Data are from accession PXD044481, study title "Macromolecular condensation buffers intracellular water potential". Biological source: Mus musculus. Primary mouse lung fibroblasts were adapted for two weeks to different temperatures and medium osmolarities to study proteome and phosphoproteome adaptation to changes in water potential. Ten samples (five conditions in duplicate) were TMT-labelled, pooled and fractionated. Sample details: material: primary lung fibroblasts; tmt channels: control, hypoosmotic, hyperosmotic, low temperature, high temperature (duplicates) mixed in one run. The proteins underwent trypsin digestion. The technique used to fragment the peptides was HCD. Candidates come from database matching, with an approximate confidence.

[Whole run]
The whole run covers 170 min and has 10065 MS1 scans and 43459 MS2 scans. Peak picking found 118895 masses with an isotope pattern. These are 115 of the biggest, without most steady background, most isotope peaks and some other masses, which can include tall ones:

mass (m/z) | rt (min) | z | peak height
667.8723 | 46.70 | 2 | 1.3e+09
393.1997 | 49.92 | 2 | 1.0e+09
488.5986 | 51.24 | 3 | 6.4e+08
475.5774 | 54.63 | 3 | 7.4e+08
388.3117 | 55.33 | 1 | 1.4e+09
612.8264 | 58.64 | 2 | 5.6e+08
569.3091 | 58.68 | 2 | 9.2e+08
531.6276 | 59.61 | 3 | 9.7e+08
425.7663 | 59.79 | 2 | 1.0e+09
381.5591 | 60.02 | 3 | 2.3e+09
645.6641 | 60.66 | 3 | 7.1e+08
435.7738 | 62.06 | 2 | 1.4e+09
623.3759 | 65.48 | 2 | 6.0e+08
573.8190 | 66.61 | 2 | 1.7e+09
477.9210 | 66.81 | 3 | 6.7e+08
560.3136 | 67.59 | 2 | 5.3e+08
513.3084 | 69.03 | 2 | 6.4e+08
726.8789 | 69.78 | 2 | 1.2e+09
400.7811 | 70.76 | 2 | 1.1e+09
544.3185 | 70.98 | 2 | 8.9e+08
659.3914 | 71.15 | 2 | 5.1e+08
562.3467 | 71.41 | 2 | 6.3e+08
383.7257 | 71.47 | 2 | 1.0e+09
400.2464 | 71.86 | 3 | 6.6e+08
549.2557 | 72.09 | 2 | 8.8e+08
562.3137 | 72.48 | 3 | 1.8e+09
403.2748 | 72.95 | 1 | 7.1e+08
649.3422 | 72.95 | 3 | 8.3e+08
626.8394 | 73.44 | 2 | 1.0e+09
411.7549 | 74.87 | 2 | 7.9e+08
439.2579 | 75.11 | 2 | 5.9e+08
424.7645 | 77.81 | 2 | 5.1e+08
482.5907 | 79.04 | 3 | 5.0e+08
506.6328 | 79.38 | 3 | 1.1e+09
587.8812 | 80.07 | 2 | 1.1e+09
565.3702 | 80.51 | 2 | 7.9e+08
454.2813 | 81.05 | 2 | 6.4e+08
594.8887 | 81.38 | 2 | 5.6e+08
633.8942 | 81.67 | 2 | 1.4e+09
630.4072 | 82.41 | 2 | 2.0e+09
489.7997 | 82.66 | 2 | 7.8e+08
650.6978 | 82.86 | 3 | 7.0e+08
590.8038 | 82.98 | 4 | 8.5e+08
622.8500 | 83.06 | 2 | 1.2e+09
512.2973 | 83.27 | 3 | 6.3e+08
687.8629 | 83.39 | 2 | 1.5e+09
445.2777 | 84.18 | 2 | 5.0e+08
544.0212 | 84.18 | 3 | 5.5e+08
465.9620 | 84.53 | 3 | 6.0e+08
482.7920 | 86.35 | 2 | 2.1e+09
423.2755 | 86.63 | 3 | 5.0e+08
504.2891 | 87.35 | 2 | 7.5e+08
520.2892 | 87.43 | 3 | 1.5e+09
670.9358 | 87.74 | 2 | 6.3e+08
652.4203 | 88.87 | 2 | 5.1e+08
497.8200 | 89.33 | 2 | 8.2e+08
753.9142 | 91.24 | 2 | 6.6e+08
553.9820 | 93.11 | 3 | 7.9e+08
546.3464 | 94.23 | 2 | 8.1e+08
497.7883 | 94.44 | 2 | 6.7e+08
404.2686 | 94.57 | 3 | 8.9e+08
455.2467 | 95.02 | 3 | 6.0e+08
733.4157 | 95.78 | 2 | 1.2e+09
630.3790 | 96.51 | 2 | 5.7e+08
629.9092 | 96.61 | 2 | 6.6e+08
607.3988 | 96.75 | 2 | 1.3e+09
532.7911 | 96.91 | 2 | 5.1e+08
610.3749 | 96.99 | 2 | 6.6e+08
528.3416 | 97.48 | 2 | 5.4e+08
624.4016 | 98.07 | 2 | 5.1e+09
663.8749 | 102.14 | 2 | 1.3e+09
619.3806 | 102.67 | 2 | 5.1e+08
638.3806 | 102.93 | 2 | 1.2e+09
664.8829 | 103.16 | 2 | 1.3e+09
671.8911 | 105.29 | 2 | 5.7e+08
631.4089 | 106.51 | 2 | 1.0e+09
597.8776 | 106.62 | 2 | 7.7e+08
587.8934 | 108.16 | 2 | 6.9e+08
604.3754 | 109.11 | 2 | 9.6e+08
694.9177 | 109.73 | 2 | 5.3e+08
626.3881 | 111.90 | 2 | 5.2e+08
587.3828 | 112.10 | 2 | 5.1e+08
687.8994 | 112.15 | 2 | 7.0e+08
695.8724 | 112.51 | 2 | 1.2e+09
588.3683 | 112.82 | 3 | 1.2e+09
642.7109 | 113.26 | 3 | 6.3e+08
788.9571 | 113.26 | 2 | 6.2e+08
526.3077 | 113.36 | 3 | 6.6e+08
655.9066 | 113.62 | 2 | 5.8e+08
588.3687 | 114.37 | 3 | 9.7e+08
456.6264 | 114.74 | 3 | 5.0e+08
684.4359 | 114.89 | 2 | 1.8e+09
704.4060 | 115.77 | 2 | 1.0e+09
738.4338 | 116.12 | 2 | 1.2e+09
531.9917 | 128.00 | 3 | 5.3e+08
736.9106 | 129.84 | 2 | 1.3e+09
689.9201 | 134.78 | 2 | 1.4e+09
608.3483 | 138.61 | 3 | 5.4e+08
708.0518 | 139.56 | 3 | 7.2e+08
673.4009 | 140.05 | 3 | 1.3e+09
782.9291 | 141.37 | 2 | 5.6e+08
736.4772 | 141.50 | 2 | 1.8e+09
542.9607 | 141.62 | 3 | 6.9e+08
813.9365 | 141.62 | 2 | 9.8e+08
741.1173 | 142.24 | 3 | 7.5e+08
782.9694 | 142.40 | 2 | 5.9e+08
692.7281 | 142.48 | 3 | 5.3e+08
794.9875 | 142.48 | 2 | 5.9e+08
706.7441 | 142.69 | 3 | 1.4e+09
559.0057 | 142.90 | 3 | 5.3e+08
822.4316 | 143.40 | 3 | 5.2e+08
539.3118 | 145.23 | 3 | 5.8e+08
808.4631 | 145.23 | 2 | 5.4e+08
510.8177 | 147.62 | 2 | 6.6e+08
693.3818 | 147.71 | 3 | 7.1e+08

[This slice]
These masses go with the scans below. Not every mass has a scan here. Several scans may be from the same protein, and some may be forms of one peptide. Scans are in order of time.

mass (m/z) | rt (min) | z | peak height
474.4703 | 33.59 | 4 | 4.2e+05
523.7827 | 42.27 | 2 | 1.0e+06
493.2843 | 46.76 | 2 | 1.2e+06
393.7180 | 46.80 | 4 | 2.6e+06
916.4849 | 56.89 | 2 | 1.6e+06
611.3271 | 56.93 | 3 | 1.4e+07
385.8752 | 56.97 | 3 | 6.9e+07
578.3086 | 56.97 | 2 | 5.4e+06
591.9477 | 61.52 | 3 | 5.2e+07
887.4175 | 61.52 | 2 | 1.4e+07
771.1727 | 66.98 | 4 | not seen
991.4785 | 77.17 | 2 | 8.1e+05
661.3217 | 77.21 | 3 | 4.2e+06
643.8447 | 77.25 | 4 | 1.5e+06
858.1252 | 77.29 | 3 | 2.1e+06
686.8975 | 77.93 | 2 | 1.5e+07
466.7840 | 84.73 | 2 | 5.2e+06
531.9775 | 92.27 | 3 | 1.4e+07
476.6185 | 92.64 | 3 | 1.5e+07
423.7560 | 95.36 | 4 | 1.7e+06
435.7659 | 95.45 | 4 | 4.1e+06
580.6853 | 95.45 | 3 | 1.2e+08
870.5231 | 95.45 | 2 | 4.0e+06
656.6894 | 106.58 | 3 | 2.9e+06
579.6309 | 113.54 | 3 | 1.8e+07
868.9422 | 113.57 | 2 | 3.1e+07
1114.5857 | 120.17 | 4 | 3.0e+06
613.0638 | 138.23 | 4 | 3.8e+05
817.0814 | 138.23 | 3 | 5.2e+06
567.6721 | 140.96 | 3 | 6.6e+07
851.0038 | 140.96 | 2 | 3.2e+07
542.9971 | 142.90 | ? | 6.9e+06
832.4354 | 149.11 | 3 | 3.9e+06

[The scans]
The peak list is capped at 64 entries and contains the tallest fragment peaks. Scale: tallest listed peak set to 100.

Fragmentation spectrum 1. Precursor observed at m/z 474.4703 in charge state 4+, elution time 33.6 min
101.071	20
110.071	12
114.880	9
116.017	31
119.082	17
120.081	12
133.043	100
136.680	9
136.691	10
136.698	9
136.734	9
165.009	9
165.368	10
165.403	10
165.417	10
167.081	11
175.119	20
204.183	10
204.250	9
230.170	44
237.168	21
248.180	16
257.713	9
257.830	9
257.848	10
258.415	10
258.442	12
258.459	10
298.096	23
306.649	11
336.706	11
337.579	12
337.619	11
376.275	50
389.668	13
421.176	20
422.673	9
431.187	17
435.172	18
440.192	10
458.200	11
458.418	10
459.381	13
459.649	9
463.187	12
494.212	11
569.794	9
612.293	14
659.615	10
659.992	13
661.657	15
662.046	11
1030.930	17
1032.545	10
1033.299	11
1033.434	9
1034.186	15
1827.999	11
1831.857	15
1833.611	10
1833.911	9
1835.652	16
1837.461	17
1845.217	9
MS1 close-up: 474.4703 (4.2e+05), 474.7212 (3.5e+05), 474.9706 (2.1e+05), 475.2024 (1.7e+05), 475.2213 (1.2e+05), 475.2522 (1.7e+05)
Peak identities: nothing assigned
Likeliest peptide: no confident match

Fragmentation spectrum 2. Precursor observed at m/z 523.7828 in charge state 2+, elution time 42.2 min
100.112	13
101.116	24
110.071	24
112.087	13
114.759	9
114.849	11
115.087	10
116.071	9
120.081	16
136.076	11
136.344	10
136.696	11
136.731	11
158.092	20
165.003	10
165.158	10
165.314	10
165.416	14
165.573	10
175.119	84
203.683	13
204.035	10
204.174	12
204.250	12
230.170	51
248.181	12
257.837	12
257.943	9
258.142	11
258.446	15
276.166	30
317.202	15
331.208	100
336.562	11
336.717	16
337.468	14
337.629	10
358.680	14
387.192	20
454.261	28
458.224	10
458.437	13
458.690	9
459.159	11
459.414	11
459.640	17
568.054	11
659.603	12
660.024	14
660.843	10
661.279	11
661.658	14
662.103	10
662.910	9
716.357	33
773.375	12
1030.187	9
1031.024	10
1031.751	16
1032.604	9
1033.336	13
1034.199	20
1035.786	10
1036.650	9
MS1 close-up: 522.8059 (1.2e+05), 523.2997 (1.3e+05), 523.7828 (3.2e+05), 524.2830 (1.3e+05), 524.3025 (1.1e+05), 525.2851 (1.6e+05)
Peak identities: 110.071 -> imm. H; 112.087 -> imm. R-NH3; 120.081 -> imm. F; 158.092 -> y1-NH3; 175.119 -> y1; 230.170 -> cleaved tag; 317.202 -> b1; 331.208 -> y3; 358.680 -> b4++; 387.192 -> b5++; 454.261 -> b2; 716.357 -> b4; 773.375 -> b5
Likeliest peptide: [TMT6plex]-SHFDGVR - very low, 30%; else another sequence or form - moderate, 70%

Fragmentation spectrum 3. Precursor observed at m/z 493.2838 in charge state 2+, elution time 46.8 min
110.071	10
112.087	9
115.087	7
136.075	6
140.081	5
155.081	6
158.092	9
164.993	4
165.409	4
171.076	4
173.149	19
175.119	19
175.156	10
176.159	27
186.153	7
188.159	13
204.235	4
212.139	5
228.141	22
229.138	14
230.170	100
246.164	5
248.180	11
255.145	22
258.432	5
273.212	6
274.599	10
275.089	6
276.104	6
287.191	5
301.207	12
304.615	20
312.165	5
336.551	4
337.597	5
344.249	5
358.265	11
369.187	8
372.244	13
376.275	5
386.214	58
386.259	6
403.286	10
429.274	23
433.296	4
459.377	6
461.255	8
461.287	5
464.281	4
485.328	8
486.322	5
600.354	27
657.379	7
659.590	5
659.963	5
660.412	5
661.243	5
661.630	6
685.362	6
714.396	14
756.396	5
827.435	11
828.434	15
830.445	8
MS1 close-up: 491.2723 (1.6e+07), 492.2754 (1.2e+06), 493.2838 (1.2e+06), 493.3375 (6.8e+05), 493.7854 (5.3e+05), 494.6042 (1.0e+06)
Peak identities: 112.087 -> imm. R-NH3; 158.092 -> y1-NH3; 175.119 -> y1; 230.170 -> cleaved tag; 255.145 -> y2-NH3; 273.212 -> a1; 301.207 -> b1; 312.165 -> y3-NH3; 344.249 -> a2; 369.187 -> y4-NH3; 372.244 -> b2; 386.214 -> y4; 485.328 -> b3; 600.354 -> b4; 657.379 -> b5; 685.362 -> y7; 714.396 -> b6
Likeliest peptide: [TMT6plex]-AALDGGPR - very high, 99%

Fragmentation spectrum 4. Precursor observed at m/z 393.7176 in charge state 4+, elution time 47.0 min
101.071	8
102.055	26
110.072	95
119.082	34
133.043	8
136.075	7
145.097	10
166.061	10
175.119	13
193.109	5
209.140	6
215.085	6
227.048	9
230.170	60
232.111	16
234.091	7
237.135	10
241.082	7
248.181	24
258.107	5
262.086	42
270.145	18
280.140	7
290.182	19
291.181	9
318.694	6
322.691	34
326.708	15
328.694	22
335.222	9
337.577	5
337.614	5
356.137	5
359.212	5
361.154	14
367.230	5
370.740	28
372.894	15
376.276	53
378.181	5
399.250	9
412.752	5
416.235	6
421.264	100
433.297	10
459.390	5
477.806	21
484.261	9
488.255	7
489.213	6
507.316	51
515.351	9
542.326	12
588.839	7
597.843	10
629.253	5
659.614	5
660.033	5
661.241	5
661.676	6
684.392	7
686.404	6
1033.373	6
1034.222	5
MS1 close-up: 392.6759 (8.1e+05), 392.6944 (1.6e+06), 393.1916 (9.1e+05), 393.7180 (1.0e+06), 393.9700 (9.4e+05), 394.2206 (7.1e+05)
Peak identities: 101.071 -> imm. Q; 102.055 -> imm. E; 110.072 -> imm. H; 133.043 -> imm. C(cam); 230.170 -> cleaved tag; 234.091 -> a2; 258.107 -> int QE; 262.086 -> b2; 326.708 -> y3-NH3++; 335.222 -> y3++; 361.154 -> b3; 370.740 -> y4++; 376.276 -> y1; 412.752 -> y5-NH3++; 421.264 -> y5++; 477.806 -> y6++; 489.213 -> b4; 515.351 -> y2-NH3; 542.326 -> y7++; 597.843 -> y8-NH3++
Likeliest peptide: TC[Carbamidomethyl]VQEITAHRK[TMT6plex] - very high, 99%

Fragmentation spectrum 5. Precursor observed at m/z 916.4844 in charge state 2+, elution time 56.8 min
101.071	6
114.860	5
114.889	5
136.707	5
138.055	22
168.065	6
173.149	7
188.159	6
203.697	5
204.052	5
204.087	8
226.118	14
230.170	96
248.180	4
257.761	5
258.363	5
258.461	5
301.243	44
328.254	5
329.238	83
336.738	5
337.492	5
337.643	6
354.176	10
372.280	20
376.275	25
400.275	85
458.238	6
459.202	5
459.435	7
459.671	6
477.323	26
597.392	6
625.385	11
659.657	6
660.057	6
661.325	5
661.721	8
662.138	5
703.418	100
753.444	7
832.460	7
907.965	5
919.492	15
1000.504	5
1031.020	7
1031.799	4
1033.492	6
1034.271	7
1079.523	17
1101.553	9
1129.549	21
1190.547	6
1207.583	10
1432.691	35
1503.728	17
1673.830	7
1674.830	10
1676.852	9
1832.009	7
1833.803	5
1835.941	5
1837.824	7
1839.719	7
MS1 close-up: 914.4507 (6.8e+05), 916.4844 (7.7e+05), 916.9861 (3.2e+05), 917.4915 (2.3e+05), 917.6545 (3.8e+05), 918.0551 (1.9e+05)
Peak identities: 101.071 -> imm. Q; 226.118 -> int PQ; 230.170 -> cleaved tag; 301.243 -> a1; 329.238 -> b1; 354.176 -> int PQQ; 372.280 -> a2; 376.275 -> y1; 400.275 -> b2; 477.323 -> y2; 597.392 -> a4; 625.385 -> b4; 703.418 -> y4; 753.444 -> b5; 832.460 -> y5; 907.965 -> precursor-NH3++; 919.492 -> y6; 1000.504 -> b7; 1079.523 -> y7; 1101.553 -> a8; 1129.549 -> b8; 1190.547 -> y8-NH3; 1207.583 -> y8; 1432.691 -> y10; 1503.728 -> y11
Likeliest peptide: [TMT6plex]-VAPQQC[Carbamidomethyl]SEPETK[TMT6plex] - very high, 99%

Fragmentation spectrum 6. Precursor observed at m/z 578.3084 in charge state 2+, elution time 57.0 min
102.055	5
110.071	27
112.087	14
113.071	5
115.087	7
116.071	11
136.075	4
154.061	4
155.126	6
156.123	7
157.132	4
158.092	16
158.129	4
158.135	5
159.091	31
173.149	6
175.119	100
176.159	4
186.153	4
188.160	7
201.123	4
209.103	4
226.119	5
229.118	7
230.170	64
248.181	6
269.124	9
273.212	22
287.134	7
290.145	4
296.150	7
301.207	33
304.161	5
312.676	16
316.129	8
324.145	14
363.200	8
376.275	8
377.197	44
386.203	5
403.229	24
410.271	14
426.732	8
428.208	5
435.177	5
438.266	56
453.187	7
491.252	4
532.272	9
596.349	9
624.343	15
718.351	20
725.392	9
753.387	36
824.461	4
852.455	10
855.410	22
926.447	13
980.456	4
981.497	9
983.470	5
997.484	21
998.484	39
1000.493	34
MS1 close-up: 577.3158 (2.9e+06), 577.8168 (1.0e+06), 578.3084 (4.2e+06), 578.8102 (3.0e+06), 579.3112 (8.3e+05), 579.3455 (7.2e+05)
Peak identities: 102.055 -> imm. E; 110.071 -> imm. H; 112.087 -> imm. R-NH3; 158.092 -> y1-NH3; 159.091 -> imm. W; 175.119 -> y1; 201.123 -> int EV-CO; 229.118 -> int EV; 230.170 -> cleaved tag; 273.212 -> a1; 287.134 -> y2-NH3; 296.150 -> int HW-CO; 301.207 -> b1; 304.161 -> y2; 316.129 -> int WE; 324.145 -> int HW; 377.197 -> b4++; 386.203 -> y3-NH3; 403.229 -> y3; 410.271 -> a2; 426.732 -> b5++; 428.208 -> y6++; 435.177 -> int HWE-H2O; 438.266 -> b2; 453.187 -> int HWE; 491.252 -> b6++; 532.272 -> y4; 596.349 -> a3; 624.343 -> b3; 718.351 -> y5; 725.392 -> a4; 753.387 -> b4; 824.461 -> a5; 852.455 -> b5; 855.410 -> y6; 981.497 -> b6
Likeliest peptide: [TMT6plex]-AHWEVER - very high, 99%

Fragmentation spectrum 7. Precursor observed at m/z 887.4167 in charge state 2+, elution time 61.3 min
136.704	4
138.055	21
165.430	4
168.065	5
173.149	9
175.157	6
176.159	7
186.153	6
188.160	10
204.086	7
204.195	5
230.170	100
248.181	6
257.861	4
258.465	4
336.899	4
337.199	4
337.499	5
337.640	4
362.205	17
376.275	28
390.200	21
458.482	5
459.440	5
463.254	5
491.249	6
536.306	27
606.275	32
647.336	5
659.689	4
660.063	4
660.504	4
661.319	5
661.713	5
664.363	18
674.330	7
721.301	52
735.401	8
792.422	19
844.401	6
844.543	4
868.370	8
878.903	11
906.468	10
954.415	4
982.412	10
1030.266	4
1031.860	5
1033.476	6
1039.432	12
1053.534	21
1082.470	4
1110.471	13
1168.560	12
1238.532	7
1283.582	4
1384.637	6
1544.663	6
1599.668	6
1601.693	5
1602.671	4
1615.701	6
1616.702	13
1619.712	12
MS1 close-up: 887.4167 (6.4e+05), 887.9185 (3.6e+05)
Peak identities: 230.170 -> cleaved tag; 362.205 -> a1; 376.275 -> y1; 390.200 -> b1; 463.254 -> a2; 491.249 -> b2; 536.306 -> y2; 606.275 -> b3; 647.336 -> y3-NH3; 664.363 -> y3; 721.301 -> b4; 735.401 -> y4; 792.422 -> y5; 868.370 -> b5; 878.903 -> precursor-NH3++; 906.468 -> y6; 954.415 -> a6; 982.412 -> b6; 1039.432 -> b7; 1053.534 -> y7; 1082.470 -> a8; 1110.471 -> b8; 1168.560 -> y8; 1238.532 -> b9; 1283.582 -> y9; 1384.637 -> y10
Likeliest peptide: [TMT6plex]-C[Carbamidomethyl]TDDFNGAQC[Carbamidomethyl]K[TMT6plex] - very high, 99%

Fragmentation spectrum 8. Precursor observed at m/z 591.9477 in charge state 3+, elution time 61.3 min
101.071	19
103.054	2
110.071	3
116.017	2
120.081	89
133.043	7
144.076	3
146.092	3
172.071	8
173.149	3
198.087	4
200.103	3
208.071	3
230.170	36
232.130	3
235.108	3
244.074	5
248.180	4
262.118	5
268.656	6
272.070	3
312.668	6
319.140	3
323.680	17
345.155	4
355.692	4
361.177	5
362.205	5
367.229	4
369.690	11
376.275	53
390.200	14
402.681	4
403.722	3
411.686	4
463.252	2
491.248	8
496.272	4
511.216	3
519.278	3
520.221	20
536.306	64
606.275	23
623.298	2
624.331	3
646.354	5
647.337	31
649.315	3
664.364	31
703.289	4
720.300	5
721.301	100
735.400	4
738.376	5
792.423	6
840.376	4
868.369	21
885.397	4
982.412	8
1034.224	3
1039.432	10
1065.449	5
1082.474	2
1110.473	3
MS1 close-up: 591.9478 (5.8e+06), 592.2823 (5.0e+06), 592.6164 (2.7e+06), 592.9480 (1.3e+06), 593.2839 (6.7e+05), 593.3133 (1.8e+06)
Same neutral mass as scan 7, in a different charge state and at about the same time. Shared peaks include scan 7's b6, b7, b8, y1, y2, y3, y4 and y5.
Peak identities: 101.071 -> imm. Q; 120.081 -> imm. F; 133.043 -> imm. C(cam); 144.076 -> int NG-CO; 172.071 -> int NG; 200.103 -> int AQ; 230.170 -> cleaved tag; 262.118 -> int FN; 268.656 -> y2++; 319.140 -> int FNG; 362.205 -> a1; 376.275 -> y1; 390.200 -> b1; 463.252 -> a2; 491.248 -> b2; 519.278 -> y2-NH3; 536.306 -> y2; 606.275 -> b3; 646.354 -> y3-H2O; 647.337 -> y3-NH3; 664.364 -> y3; 703.289 -> b4-H2O; 721.301 -> b4; 735.400 -> y4; 792.423 -> y5; 840.376 -> a5; 868.369 -> b5; 982.412 -> b6; 1039.432 -> b7; 1082.474 -> a8; 1110.473 -> b8
Likeliest peptide: [TMT6plex]-C[Carbamidomethyl]TDDFNGAQC[Carbamidomethyl]K[TMT6plex] - very high, 99%

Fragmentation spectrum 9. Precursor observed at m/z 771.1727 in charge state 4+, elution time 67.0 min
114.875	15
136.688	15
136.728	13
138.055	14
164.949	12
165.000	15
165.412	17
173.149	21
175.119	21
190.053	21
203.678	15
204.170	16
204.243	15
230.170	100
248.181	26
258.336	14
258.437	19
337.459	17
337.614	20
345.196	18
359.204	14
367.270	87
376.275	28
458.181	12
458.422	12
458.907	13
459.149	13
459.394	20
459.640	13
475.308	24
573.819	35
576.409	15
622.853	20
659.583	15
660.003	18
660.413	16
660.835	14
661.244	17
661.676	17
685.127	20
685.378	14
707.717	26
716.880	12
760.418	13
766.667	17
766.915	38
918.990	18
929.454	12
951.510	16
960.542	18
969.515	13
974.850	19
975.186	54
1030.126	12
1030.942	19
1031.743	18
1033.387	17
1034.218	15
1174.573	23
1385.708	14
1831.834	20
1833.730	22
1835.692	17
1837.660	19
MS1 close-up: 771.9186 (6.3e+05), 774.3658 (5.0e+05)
Peak identities: 230.170 -> cleaved tag; 345.196 -> b1; 367.270 -> y2++; 376.275 -> y1; 475.308 -> y4++; 622.853 -> b6++; 707.717 -> y14+++; 766.667 -> precursor-NH3++++; 766.915 -> precursor-NH3++++ 13C; 918.990 -> y12++; 960.542 -> b4; 1174.573 -> b16++
Likeliest peptide: [TMT6plex]-DK[TMT6plex]EEQRPSNEVTMETDK[TMT6plex]K[TMT6plex] as its M+1 isotope - moderate, 75%; else another sequence or form - very low, 25%

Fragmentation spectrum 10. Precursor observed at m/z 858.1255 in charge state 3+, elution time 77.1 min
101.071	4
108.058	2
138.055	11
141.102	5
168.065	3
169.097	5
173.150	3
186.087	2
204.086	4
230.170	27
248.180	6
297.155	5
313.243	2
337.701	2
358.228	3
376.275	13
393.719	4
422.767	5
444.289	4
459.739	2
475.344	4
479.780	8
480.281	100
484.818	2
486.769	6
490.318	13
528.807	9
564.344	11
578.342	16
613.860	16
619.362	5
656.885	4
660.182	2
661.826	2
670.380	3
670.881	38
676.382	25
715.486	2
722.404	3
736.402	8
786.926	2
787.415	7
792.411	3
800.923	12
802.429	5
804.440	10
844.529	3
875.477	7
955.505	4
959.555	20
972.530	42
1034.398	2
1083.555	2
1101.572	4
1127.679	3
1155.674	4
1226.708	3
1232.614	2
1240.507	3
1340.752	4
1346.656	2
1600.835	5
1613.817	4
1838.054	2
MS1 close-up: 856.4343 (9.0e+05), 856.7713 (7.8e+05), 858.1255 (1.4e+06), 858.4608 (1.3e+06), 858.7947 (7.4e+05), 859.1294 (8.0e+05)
Peak identities: 101.071 -> imm. Q; 141.102 -> int PA-CO; 169.097 -> int PA; 186.087 -> int AN; 230.170 -> cleaved tag; 297.155 -> int PAQ; 358.228 -> b1; 376.275 -> y1; 393.719 -> y5-H2O++; 422.767 -> b3++; 480.281 -> b4++; 486.769 -> y7++; 490.318 -> y2; 528.807 -> b5++; 578.342 -> b6++; 613.860 -> b7++; 619.362 -> y3; 670.881 -> b8++; 676.382 -> y4; 715.486 -> b2; 736.402 -> b9++; 787.415 -> y5-NH3; 792.411 -> b10-NH3++; 800.923 -> b10++; 804.440 -> y5; 844.529 -> b3; 875.477 -> y6; 955.505 -> y7-NH3; 959.555 -> b4; 972.530 -> y7; 1083.555 -> y8-H2O; 1101.572 -> y8; 1127.679 -> a6; 1155.674 -> b6; 1226.708 -> b7; 1232.614 -> y9; 1340.752 -> b8; 1346.656 -> y10; 1600.835 -> b10; 1613.817 -> y13
Likeliest peptide: [TMT6plex]-QK[TMT6plex]EDPVANMEPAQGENK[TMT6plex] - very high, 99%

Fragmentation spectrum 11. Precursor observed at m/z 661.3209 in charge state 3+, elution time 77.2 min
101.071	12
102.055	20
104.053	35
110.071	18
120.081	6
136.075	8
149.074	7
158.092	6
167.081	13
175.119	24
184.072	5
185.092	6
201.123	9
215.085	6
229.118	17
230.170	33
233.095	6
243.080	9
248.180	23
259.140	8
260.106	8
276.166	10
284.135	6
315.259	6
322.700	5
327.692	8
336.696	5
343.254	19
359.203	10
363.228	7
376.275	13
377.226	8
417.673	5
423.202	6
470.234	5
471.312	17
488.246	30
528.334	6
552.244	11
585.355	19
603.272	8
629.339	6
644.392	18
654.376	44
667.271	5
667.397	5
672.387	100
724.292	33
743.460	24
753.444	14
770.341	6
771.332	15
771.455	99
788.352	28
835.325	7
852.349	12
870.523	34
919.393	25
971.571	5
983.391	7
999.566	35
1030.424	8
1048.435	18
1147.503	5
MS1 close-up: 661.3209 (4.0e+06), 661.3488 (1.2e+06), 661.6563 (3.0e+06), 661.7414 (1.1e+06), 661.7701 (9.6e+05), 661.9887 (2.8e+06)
Peak identities: 101.071 -> imm. Q; 102.055 -> imm. E; 104.053 -> imm. M; 158.092 -> y1-NH3; 175.119 -> y1; 201.123 -> int VE-CO; 229.118 -> int VE; 230.170 -> cleaved tag; 259.140 -> y2-NH3; 260.106 -> int MQ; 276.166 -> y2; 315.259 -> a1; 343.254 -> b1; 359.203 -> y3-CH4SO; 417.673 -> y7-H2O++; 423.202 -> y3; 471.312 -> b2; 488.246 -> y4-CH4SO; 528.334 -> b3; 552.244 -> y4; 585.355 -> b4; 603.272 -> y5-CH4SO; 644.392 -> a5; 654.376 -> b5-H2O; 667.271 -> y5; 672.387 -> b5; 724.292 -> y6; 743.460 -> a6; 753.444 -> b6-H2O; 771.455 -> b6; 788.352 -> y7-CH4SO; 835.325 -> y7-NH3; 852.349 -> y7; 870.523 -> b7; 919.393 -> y8-CH4SO; 971.571 -> a8; 983.391 -> y8; 999.566 -> b8; 1048.435 -> y9-CH4SO; 1147.503 -> y10-CH4SO
Likeliest peptide: [TMT6plex]-IQGGSVVEMQGDEM[Oxidation]TR - very high, 99%

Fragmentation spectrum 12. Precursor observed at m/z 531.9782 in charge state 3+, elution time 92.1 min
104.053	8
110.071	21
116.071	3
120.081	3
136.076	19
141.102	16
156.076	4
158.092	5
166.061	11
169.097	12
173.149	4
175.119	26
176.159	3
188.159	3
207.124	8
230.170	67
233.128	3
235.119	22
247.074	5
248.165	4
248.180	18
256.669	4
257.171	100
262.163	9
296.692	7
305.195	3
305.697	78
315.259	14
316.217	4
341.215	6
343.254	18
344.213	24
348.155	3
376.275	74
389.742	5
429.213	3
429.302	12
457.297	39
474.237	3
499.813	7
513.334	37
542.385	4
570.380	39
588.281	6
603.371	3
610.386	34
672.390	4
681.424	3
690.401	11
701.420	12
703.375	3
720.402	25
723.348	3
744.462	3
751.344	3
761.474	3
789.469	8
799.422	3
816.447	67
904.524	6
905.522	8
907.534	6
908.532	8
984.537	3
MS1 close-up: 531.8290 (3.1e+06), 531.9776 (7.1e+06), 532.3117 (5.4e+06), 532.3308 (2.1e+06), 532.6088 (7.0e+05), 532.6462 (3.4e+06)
Peak identities: 104.053 -> imm. M; 110.071 -> imm. H; 141.102 -> int PA-CO; 169.097 -> int PA; 207.124 -> int PH-CO; 230.170 -> cleaved tag; 235.119 -> int PH; 247.074 -> int MD; 257.171 -> y2++; 305.697 -> y3++; 316.217 -> a1; 341.215 -> y4++; 344.213 -> b1; 376.275 -> y1; 389.742 -> y5++; 429.302 -> a2; 457.297 -> b2; 513.334 -> y2; 542.385 -> a3; 570.380 -> b3; 610.386 -> y3; 681.424 -> y4; 701.420 -> b4; 799.422 -> b5-NH3; 816.447 -> b5; 984.537 -> b7
Likeliest peptide: [TMT6plex]-NLLMDPAPHK[TMT6plex] - very high, 99%
Probable second peptide in the scan: [TMT6plex]-LPYSVVR (2+), giving 175.119 -> y1; 603.371 -> b3; 690.401 -> b4; 720.402 -> y6; 789.469 -> b5

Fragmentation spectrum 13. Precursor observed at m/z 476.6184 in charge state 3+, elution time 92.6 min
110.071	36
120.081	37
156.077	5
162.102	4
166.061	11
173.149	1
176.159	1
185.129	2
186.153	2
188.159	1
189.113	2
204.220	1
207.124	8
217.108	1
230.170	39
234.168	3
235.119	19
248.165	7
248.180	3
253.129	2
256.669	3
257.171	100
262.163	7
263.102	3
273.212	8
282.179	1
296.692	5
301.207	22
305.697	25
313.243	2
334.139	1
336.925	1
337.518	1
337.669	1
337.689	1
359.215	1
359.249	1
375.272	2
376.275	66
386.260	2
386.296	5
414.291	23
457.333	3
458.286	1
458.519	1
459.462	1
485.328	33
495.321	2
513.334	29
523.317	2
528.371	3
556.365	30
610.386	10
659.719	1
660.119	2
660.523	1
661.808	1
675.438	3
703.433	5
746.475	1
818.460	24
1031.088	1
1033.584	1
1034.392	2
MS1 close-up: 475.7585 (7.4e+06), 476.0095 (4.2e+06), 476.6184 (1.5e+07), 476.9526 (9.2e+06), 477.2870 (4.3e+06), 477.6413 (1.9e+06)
Peak identities: 110.071 -> imm. H; 120.081 -> imm. F; 185.129 -> int LA; 207.124 -> int PH-CO; 230.170 -> cleaved tag; 235.119 -> int PH; 257.171 -> y2++; 263.102 -> int FD; 273.212 -> a1; 301.207 -> b1; 305.697 -> y3++; 334.139 -> int AFD; 359.249 -> y1-NH3; 376.275 -> y1; 386.296 -> a2; 414.291 -> b2; 457.333 -> a3; 485.328 -> b3; 495.321 -> y2-H2O; 513.334 -> y2; 528.371 -> a4; 556.365 -> b4; 610.386 -> y3; 675.438 -> a5; 703.433 -> b5; 818.460 -> b6
Likeliest peptide: [TMT6plex]-ALAAFDPHK[TMT6plex] - very high, 99%

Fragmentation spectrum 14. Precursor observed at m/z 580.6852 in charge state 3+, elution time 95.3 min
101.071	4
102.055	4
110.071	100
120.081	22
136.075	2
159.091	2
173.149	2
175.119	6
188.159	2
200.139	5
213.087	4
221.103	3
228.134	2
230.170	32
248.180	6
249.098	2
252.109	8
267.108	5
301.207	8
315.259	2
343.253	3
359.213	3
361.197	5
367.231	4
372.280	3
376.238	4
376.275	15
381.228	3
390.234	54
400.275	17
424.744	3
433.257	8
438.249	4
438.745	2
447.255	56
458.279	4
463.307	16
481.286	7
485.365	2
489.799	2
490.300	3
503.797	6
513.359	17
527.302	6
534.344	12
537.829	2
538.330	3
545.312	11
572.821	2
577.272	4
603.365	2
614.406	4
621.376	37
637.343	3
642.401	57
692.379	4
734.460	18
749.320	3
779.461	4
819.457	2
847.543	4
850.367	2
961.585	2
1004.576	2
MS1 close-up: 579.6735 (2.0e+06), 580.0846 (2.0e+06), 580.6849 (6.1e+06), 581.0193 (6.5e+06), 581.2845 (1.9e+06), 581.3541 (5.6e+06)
Peak identities: 102.055 -> imm. E; 110.071 -> imm. H; 200.139 -> int NL-CO; 228.134 -> int NL; 230.170 -> cleaved tag; 249.098 -> int EH-H2O; 252.109 -> int HN; 267.108 -> int EH; 301.207 -> b1; 372.280 -> a2; 376.275 -> y1; 381.228 -> b5-H2O++; 390.234 -> b5++; 400.275 -> b2; 438.249 -> b6-H2O++; 438.745 -> b6-NH3++; 447.255 -> b6++; 463.307 -> y2; 485.365 -> a3; 503.797 -> b7++; 513.359 -> b3; 534.344 -> y3; 603.365 -> y4-H2O; 614.406 -> a4; 621.376 -> y4; 642.401 -> b4; 734.460 -> y5; 779.461 -> b5; 847.543 -> y6; 961.585 -> y7
Likeliest peptide: [TMT6plex]-AVIEHNLLSASK[TMT6plex] - very high, 99%

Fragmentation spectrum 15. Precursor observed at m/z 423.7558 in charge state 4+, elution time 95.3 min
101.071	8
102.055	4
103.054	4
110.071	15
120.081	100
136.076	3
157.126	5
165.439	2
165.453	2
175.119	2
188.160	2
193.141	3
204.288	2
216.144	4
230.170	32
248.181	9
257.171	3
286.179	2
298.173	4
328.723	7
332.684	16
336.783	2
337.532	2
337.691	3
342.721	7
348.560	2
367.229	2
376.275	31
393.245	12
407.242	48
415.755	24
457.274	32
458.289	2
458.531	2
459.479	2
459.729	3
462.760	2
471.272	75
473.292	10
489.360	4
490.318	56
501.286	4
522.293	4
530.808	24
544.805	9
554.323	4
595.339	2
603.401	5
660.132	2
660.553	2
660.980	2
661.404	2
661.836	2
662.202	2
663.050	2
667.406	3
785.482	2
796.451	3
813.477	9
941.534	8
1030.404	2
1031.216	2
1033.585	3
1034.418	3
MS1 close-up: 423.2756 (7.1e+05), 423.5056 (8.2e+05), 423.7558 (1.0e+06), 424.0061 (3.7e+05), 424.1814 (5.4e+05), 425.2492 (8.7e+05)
Peak identities: 101.071 -> imm. Q; 102.055 -> imm. E; 120.081 -> imm. F; 230.170 -> cleaved tag; 286.179 -> b3++; 342.721 -> b4++; 367.229 -> y4-NH3++; 376.275 -> y1; 407.242 -> b5++; 462.760 -> b6-NH3++; 471.272 -> b6++; 473.292 -> y2-NH3; 490.318 -> y2; 544.805 -> b7++; 554.323 -> b3-NH3; 603.401 -> y3; 667.406 -> b4-NH3; 785.482 -> a5; 796.451 -> b5-NH3; 813.477 -> b5; 941.534 -> b6
Likeliest peptide: [TMT6plex]-RQGLEQFINK[TMT6plex] as its M+1 isotope - very high, 99%

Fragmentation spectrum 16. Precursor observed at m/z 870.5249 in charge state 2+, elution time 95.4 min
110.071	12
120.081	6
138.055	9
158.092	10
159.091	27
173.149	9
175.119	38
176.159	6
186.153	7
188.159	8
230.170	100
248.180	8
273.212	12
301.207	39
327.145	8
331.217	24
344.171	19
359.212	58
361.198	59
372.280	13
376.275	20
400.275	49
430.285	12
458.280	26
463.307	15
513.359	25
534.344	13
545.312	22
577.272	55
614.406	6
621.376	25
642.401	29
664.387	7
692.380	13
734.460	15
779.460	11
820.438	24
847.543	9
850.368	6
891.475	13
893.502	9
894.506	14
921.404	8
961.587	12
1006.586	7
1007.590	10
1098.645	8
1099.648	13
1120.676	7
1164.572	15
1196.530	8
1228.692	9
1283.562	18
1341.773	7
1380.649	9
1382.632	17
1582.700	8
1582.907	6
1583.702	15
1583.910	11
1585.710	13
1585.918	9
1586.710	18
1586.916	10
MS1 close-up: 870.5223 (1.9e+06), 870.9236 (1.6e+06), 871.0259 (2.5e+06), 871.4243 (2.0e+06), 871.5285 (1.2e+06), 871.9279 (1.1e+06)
Same neutral mass as scan 14, in a different charge state and at about the same time. Recurring here: that scan's b5, y1, y2, y3, y4, y5, y6 and y7.
Peak identities: 110.071 -> imm. H; 230.170 -> cleaved tag; 273.212 -> a1; 301.207 -> b1; 372.280 -> a2; 376.275 -> y1; 400.275 -> b2; 463.307 -> y2; 513.359 -> b3; 534.344 -> y3; 614.406 -> a4; 621.376 -> y4; 642.401 -> b4; 734.460 -> y5; 779.460 -> b5; 847.543 -> y6; 893.502 -> b6; 961.587 -> y7; 1006.586 -> b7; 1098.645 -> y8
Likeliest peptide: [TMT6plex]-AVIEHNLLSASK[TMT6plex] - very high, 99%
Probable second peptide in the scan: [TMT6plex]-EVSFQATGDSEWR (2+), giving 175.119 -> y1; 361.198 -> y2; 458.280 -> b2; 545.312 -> b3; 577.272 -> y4; 692.380 -> b4; 820.438 -> b5; 850.368 -> y7; 891.475 -> b6; 921.404 -> y8; 1164.572 -> b9; 1196.530 -> y10; 1283.562 -> y11; 1380.649 -> b11; 1382.632 -> y12

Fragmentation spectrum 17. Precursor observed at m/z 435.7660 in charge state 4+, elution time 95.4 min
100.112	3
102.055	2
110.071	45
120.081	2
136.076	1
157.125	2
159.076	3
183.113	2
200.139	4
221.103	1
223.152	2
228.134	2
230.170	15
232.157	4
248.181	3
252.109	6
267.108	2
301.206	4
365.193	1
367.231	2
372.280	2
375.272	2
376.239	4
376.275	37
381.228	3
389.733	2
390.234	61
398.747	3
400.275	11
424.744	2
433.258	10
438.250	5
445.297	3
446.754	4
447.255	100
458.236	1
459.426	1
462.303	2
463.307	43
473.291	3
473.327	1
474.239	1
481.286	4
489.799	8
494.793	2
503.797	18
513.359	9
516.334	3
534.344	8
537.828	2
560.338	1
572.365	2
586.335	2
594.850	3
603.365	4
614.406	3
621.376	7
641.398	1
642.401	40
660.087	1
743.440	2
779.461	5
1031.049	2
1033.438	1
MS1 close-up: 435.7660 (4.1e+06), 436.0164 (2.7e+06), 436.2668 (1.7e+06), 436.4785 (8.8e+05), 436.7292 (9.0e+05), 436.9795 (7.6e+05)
Same neutral mass as scan 16, in a different charge state and at about the same time. The peaks in common include that scan's b2, b3, b4, b5, y1, y2, y3 and y4.
Peak identities: 102.055 -> imm. E; 110.071 -> imm. H; 159.076 -> int SA; 200.139 -> int NL-CO; 223.152 -> y2-H2O++; 228.134 -> int NL; 230.170 -> cleaved tag; 232.157 -> y2++; 252.109 -> int HN; 267.108 -> int EH; 301.206 -> b1; 365.193 -> int HNL; 372.280 -> a2; 376.275 -> y1; 381.228 -> b5-H2O++; 390.234 -> b5++; 400.275 -> b2; 438.250 -> b6-H2O++; 445.297 -> y2-H2O; 447.255 -> b6++; 463.307 -> y2; 494.793 -> b7-H2O++; 503.797 -> b7++; 513.359 -> b3; 516.334 -> y3-H2O; 534.344 -> y3; 560.338 -> b8++; 594.850 -> b9-H2O++; 603.365 -> y4-H2O; 614.406 -> a4; 621.376 -> y4; 642.401 -> b4; 779.461 -> b5
Likeliest peptide: [TMT6plex]-AVIEHNLLSASK[TMT6plex] - very high, 99%

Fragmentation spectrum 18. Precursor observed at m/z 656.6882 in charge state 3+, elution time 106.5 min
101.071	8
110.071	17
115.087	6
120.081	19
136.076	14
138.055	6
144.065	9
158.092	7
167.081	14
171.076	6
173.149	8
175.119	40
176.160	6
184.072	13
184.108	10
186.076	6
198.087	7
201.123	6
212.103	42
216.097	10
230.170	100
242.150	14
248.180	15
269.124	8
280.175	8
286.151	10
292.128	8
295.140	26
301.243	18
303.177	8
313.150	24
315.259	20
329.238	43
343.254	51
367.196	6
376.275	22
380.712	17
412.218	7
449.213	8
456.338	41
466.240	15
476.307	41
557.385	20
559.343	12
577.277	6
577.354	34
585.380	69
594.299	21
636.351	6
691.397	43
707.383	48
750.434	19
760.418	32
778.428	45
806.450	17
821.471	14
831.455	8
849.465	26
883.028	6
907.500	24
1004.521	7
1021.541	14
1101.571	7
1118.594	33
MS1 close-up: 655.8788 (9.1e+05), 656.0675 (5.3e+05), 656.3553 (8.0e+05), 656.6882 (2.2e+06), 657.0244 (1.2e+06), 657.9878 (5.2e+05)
Peak identities: 101.071 -> imm. Q; 120.081 -> imm. F; 136.076 -> imm. Y; 158.092 -> y1-NH3; 175.119 -> y1; 184.108 -> int PN-CO; 198.087 -> int TN-H2O; 201.123 -> int TV; 212.103 -> int PN; 216.097 -> int TN; 230.170 -> cleaved tag; 242.150 -> int LQ; 286.151 -> y2-NH3; 292.128 -> int QY; 295.140 -> int PNT-H2O; 301.243 -> a1; 303.177 -> y2; 313.150 -> int PNT; 329.238 -> b1; 412.218 -> int PNTV; 449.213 -> y3-NH3; 466.240 -> y3; 476.307 -> b2; 559.343 -> b3-H2O; 577.277 -> y4-NH3; 577.354 -> b3; 594.299 -> y4; 691.397 -> b4; 707.383 -> y5; 750.434 -> a5; 760.418 -> b5-H2O; 778.428 -> b5; 806.450 -> y6; 821.471 -> a6; 831.455 -> b6-H2O; 849.465 -> b6; 907.500 -> y7; 1004.521 -> y8-NH3; 1021.541 -> y8; 1101.571 -> y9-NH3; 1118.594 -> y9
Likeliest peptide: [TMT6plex]-VFTNSAPNTVLQYQR as its M+1 isotope - very high, 99%

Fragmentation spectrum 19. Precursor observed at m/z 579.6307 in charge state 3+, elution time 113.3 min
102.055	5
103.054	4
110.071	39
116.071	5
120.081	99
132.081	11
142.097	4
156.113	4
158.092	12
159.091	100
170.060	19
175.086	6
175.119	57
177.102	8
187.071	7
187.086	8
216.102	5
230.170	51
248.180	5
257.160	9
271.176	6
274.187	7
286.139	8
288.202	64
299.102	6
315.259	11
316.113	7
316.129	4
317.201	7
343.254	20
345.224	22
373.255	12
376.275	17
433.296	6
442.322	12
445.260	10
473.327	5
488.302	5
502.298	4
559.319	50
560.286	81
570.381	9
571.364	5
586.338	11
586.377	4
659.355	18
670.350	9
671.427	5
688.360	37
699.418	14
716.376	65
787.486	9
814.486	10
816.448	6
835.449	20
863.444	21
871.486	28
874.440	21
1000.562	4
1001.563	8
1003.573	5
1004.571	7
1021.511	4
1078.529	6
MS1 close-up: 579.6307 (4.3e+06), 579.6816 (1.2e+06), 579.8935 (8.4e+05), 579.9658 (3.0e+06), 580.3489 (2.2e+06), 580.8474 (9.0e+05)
Peak identities: 102.055 -> imm. E; 120.081 -> imm. F; 158.092 -> y1-NH3; 159.091 -> imm. W; 175.119 -> y1; 187.071 -> int EG; 230.170 -> cleaved tag; 257.160 -> y2-NH3; 274.187 -> y2; 286.139 -> int GEV; 316.113 -> int EGE; 316.129 -> int WE; 317.201 -> b1; 373.255 -> y3; 445.260 -> b2; 502.298 -> y4; 559.319 -> y5; 560.286 -> b3; 659.355 -> b4; 670.350 -> y6-H2O; 688.360 -> y6; 716.376 -> b5; 835.449 -> a6; 863.444 -> b6; 874.440 -> y7; 1021.511 -> y8; 1078.529 -> y9
Likeliest peptide: [TMT6plex]-SQDVGFWEGEVVR - very high, 99%

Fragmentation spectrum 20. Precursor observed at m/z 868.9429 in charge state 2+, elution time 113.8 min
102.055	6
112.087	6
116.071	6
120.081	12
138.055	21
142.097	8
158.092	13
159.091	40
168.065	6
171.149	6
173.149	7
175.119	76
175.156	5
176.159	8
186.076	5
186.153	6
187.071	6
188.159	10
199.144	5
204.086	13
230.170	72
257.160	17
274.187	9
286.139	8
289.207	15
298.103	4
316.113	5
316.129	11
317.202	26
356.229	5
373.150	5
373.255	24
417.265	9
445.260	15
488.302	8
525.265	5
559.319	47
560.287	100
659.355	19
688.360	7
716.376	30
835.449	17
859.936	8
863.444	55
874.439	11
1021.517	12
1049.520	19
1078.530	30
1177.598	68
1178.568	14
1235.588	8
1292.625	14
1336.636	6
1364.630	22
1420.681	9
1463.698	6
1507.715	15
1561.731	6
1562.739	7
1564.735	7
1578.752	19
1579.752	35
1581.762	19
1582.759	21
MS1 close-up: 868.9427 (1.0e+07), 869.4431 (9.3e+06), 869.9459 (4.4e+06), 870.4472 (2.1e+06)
Same neutral mass as scan 19, in a different charge state. Shared peaks include scan 19's y1, y2, y3, y5, y6, y7, y8 and y9.
Peak identities: 102.055 -> imm. E; 112.087 -> imm. R-NH3; 120.081 -> imm. F; 158.092 -> y1-NH3; 159.091 -> imm. W; 171.149 -> int VV-CO; 175.119 -> y1; 187.071 -> int EG; 199.144 -> int VV; 230.170 -> cleaved tag; 257.160 -> y2-NH3; 274.187 -> y2; 286.139 -> int GEV; 289.207 -> a1; 298.103 -> int EGE-H2O; 316.113 -> int EGE; 316.129 -> int WE; 317.202 -> b1; 356.229 -> y3-NH3; 373.150 -> int WEG; 373.255 -> y3; 417.265 -> a2; 445.260 -> b2; 559.319 -> y5; 560.287 -> b3; 659.355 -> b4; 688.360 -> y6; 716.376 -> b5; 835.449 -> a6; 859.936 -> precursor-H2O++; 863.444 -> b6; 874.439 -> y7; 1021.517 -> y8; 1049.520 -> b7; 1078.530 -> y9; 1177.598 -> y10; 1178.568 -> b8; 1235.588 -> b9; 1292.625 -> y11; 1336.636 -> a10; 1364.630 -> b10; 1420.681 -> y12; 1463.698 -> b11
Likeliest peptide: [TMT6plex]-SQDVGFWEGEVVR - very high, 99%

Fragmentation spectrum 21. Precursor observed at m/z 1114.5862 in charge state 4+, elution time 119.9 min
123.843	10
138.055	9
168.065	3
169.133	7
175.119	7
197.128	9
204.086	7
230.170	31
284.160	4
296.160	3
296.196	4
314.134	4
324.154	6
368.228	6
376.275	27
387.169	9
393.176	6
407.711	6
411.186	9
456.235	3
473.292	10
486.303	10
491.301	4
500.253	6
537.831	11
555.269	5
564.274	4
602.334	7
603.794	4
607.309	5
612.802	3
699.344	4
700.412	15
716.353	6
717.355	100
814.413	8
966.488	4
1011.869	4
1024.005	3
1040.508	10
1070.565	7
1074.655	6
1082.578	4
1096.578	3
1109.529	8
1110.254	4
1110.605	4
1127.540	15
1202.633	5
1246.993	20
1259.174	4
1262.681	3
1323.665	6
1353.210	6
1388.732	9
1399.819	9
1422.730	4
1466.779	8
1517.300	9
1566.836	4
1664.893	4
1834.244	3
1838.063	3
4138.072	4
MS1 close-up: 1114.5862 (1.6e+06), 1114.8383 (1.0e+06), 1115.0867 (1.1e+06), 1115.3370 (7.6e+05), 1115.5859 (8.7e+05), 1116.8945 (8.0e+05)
Peak identities: 169.133 -> int PV-CO; 197.128 -> int PV; 230.170 -> cleaved tag; 284.160 -> int SPV; 296.196 -> int PVV; 314.134 -> int PES; 324.154 -> int PPE; 376.275 -> y1; 407.711 -> b5++; 411.186 -> int PPES; 456.235 -> b6++; 473.292 -> y2-H2O; 491.301 -> y2; 537.831 -> y5++; 555.269 -> b8-H2O++; 564.274 -> b8++; 602.334 -> b3; 603.794 -> b9-H2O++; 607.309 -> int PPESPV; 612.802 -> b9++; 699.344 -> b4-H2O; 700.412 -> y8++; 717.355 -> b4; 814.413 -> b5; 966.488 -> y12++; 1011.869 -> y21+++; 1024.005 -> y13++; 1040.508 -> b7; 1074.655 -> y5; 1109.529 -> b8-H2O; 1127.540 -> b8; 1202.633 -> y14++; 1259.174 -> y15++; 1262.681 -> b20++; 1323.665 -> b10; 1353.210 -> y17++; 1388.732 -> y18++; 1399.819 -> y8; 1422.730 -> b11; 1466.779 -> y20++; 1517.300 -> y21++; 1566.836 -> y22++; 1664.893 -> y24++
Likeliest peptide: [Acetyl]-SDK[TMT6plex]DPPESPVVTGVASTLK[TMT6plex]DENC[Carbamidomethyl]EPVEK[TMT6plex]PEDK[TMT6plex] - very high, 99%

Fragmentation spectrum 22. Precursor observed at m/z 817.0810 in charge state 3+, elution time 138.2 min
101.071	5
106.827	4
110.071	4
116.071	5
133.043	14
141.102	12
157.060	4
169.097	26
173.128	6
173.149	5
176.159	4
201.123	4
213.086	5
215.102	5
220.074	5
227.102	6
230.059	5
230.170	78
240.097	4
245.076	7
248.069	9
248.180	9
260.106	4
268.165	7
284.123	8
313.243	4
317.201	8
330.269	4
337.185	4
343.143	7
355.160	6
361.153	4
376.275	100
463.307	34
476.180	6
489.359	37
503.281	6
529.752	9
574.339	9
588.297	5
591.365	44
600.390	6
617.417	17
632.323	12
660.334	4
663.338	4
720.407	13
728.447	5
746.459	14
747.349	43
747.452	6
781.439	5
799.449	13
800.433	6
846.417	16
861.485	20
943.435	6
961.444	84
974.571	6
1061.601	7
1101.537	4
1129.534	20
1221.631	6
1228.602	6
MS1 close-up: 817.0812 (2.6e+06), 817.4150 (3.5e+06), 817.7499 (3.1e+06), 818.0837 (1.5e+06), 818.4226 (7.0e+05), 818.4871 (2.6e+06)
Peak identities: 101.071 -> imm. Q; 133.043 -> imm. C(cam); 141.102 -> int PA-CO; 169.097 -> int PA; 173.128 -> int SL-CO; 201.123 -> int SL; 213.086 -> int DP; 215.102 -> int DV; 220.074 -> int C[Carbamidomethyl]S-CO; 230.059 -> int C[Carbamidomethyl]S-H2O; 230.170 -> cleaved tag; 245.076 -> int ED; 248.069 -> int C[Carbamidomethyl]S; 260.106 -> int VC[Carbamidomethyl]; 268.165 -> int PAV; 284.123 -> int DPA; 317.201 -> b1; 343.143 -> int C[Carbamidomethyl]SL-H2O; 361.153 -> int C[Carbamidomethyl]SL; 376.275 -> y1; 476.180 -> int C[Carbamidomethyl]SLD; 489.359 -> y2; 503.281 -> b2; 600.390 -> y3-NH3; 617.417 -> y3; 632.323 -> b3; 728.447 -> y4-H2O; 746.459 -> y4; 747.349 -> b4; 846.417 -> b5; 861.485 -> y5; 943.435 -> b6-H2O; 961.444 -> b6; 974.571 -> y6; 1061.601 -> y7; 1101.537 -> a8; 1129.534 -> b8; 1221.631 -> y8; 1228.602 -> b9
Likeliest peptide: [TMT6plex]-SWEDVDPAVC[Carbamidomethyl]SLDEQLK[TMT6plex] - very high, 99%

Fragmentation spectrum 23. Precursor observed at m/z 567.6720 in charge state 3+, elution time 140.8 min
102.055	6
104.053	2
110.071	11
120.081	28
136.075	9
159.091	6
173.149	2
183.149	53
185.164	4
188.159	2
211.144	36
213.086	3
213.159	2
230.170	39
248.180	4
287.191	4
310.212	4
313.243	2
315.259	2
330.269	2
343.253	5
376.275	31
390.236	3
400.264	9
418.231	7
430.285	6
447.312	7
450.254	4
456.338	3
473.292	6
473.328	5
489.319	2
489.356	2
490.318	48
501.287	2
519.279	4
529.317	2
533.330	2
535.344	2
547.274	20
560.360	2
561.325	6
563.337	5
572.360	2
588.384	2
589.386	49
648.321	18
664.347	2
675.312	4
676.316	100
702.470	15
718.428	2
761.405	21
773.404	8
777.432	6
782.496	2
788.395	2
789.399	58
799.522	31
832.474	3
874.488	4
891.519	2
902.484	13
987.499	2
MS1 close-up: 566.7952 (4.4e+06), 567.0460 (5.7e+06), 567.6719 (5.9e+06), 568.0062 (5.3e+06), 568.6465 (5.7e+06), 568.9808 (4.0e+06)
Peak identities: 102.055 -> imm. E; 104.053 -> imm. M; 183.149 -> int IP-CO; 185.164 -> int LV-CO; 211.144 -> int IP; 213.159 -> int LV; 230.170 -> cleaved tag; 287.191 -> b1; 310.212 -> int PLV; 376.275 -> y1; 390.236 -> a2; 400.264 -> y5++; 418.231 -> b2; 473.292 -> y2-NH3; 490.318 -> y2; 519.279 -> a3; 547.274 -> b3; 572.360 -> y3-NH3; 589.386 -> y3; 648.321 -> a4; 676.316 -> b4; 702.470 -> y4; 761.405 -> a5; 782.496 -> y5-NH3; 789.399 -> b5; 799.522 -> y5; 874.488 -> a6; 902.484 -> b6
Likeliest peptide: [TMT6plex]-GMEELIPLVNK[TMT6plex] - very high, 99%

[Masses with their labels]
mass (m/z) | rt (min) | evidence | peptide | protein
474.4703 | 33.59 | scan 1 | unknown | -
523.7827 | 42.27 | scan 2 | [TMT6plex]-SHFDGVR (only a guess) | Strn3, if the peptide is right
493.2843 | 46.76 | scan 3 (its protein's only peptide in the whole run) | [TMT6plex]-AALDGGPR | Ap5b1 (rests on one peptide)
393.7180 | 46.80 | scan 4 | TC[Carbamidomethyl]VQEITAHRK[TMT6plex] | Strn3 (or a close relative)
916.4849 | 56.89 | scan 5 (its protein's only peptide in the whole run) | [TMT6plex]-VAPQQC[Carbamidomethyl]SEPETK[TMT6plex] | Rabl6 (rests on one peptide)
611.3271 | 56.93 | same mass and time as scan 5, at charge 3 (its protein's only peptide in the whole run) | [TMT6plex]-VAPQQC[Carbamidomethyl]SEPETK[TMT6plex] | Rabl6 (rests on one peptide)
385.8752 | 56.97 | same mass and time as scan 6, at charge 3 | [TMT6plex]-AHWEVER | Strn3
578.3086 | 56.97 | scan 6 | [TMT6plex]-AHWEVER | Strn3
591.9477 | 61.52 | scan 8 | [TMT6plex]-C[Carbamidomethyl]TDDFNGAQC[Carbamidomethyl]K[TMT6plex] | Psmc3
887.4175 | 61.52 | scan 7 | [TMT6plex]-C[Carbamidomethyl]TDDFNGAQC[Carbamidomethyl]K[TMT6plex] | Psmc3
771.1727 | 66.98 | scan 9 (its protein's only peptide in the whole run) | [TMT6plex]-DK[TMT6plex]EEQRPSNEVTMETDK[TMT6plex]K[TMT6plex] as its M+1 isotope (uncertain) | Fam114a2, if the peptide is right (rests on one peptide)
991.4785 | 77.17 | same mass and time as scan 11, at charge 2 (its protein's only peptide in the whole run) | [TMT6plex]-IQGGSVVEMQGDEM[Oxidation]TR | Idh1 (rests on one peptide)
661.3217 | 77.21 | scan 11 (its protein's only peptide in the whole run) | [TMT6plex]-IQGGSVVEMQGDEM[Oxidation]TR | Idh1 (rests on one peptide)
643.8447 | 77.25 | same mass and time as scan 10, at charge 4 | [TMT6plex]-QK[TMT6plex]EDPVANMEPAQGENK[TMT6plex] | Dnaaf10
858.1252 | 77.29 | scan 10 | [TMT6plex]-QK[TMT6plex]EDPVANMEPAQGENK[TMT6plex] | Dnaaf10
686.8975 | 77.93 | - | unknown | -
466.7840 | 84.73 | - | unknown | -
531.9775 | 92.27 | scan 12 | [TMT6plex]-NLLMDPAPHK[TMT6plex] | Map1s
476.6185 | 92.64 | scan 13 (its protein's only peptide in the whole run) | [TMT6plex]-ALAAFDPHK[TMT6plex] | Mideas (rests on one peptide)
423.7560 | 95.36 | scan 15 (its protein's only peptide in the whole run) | [TMT6plex]-RQGLEQFINK[TMT6plex] as its M+1 isotope | Snx12 (rests on one peptide)
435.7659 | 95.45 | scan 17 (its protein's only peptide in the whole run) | [TMT6plex]-AVIEHNLLSASK[TMT6plex] | Cops4 (rests on one peptide)
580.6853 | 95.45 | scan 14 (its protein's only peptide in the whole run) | [TMT6plex]-AVIEHNLLSASK[TMT6plex] | Cops4 (rests on one peptide)
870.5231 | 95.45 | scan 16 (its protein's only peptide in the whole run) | [TMT6plex]-AVIEHNLLSASK[TMT6plex] | Cops4 (rests on one peptide)
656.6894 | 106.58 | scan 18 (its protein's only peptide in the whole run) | [TMT6plex]-VFTNSAPNTVLQYQR as its M+1 isotope | Mrtfb (rests on one peptide)
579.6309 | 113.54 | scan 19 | [TMT6plex]-SQDVGFWEGEVVR | Lima1
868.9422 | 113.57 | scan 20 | [TMT6plex]-SQDVGFWEGEVVR | Lima1
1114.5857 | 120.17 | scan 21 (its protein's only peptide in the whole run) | [Acetyl]-SDK[TMT6plex]DPPESPVVTGVASTLK[TMT6plex]DENC[Carbamidomethyl]EPVEK[TMT6plex]PEDK[TMT6plex] | Fam114a2 (rests on one peptide)
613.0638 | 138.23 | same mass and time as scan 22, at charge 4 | [TMT6plex]-SWEDVDPAVC[Carbamidomethyl]SLDEQLK[TMT6plex] | Map1s
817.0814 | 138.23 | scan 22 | [TMT6plex]-SWEDVDPAVC[Carbamidomethyl]SLDEQLK[TMT6plex] | Map1s
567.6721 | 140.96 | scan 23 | [TMT6plex]-GMEELIPLVNK[TMT6plex] | Dnm2
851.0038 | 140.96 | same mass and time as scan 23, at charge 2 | [TMT6plex]-GMEELIPLVNK[TMT6plex] | Dnm2
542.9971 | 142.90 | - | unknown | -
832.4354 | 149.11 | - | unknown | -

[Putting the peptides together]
- Scans 4 and 6: 2 peptides of Striatin-3 (Strn3, Q9ERG2). These scans cover residues 84-90 and 755-765 of its 796 residues. 1 of the peptides could also come from a close relative. Scan 2 may belong here too.
- Scans 12 and 22: 2 peptides of Microtubule-associated protein 1S (Map1s, Q8C052). These scans cover residues 45-61 and 107-116 of its 973 residues.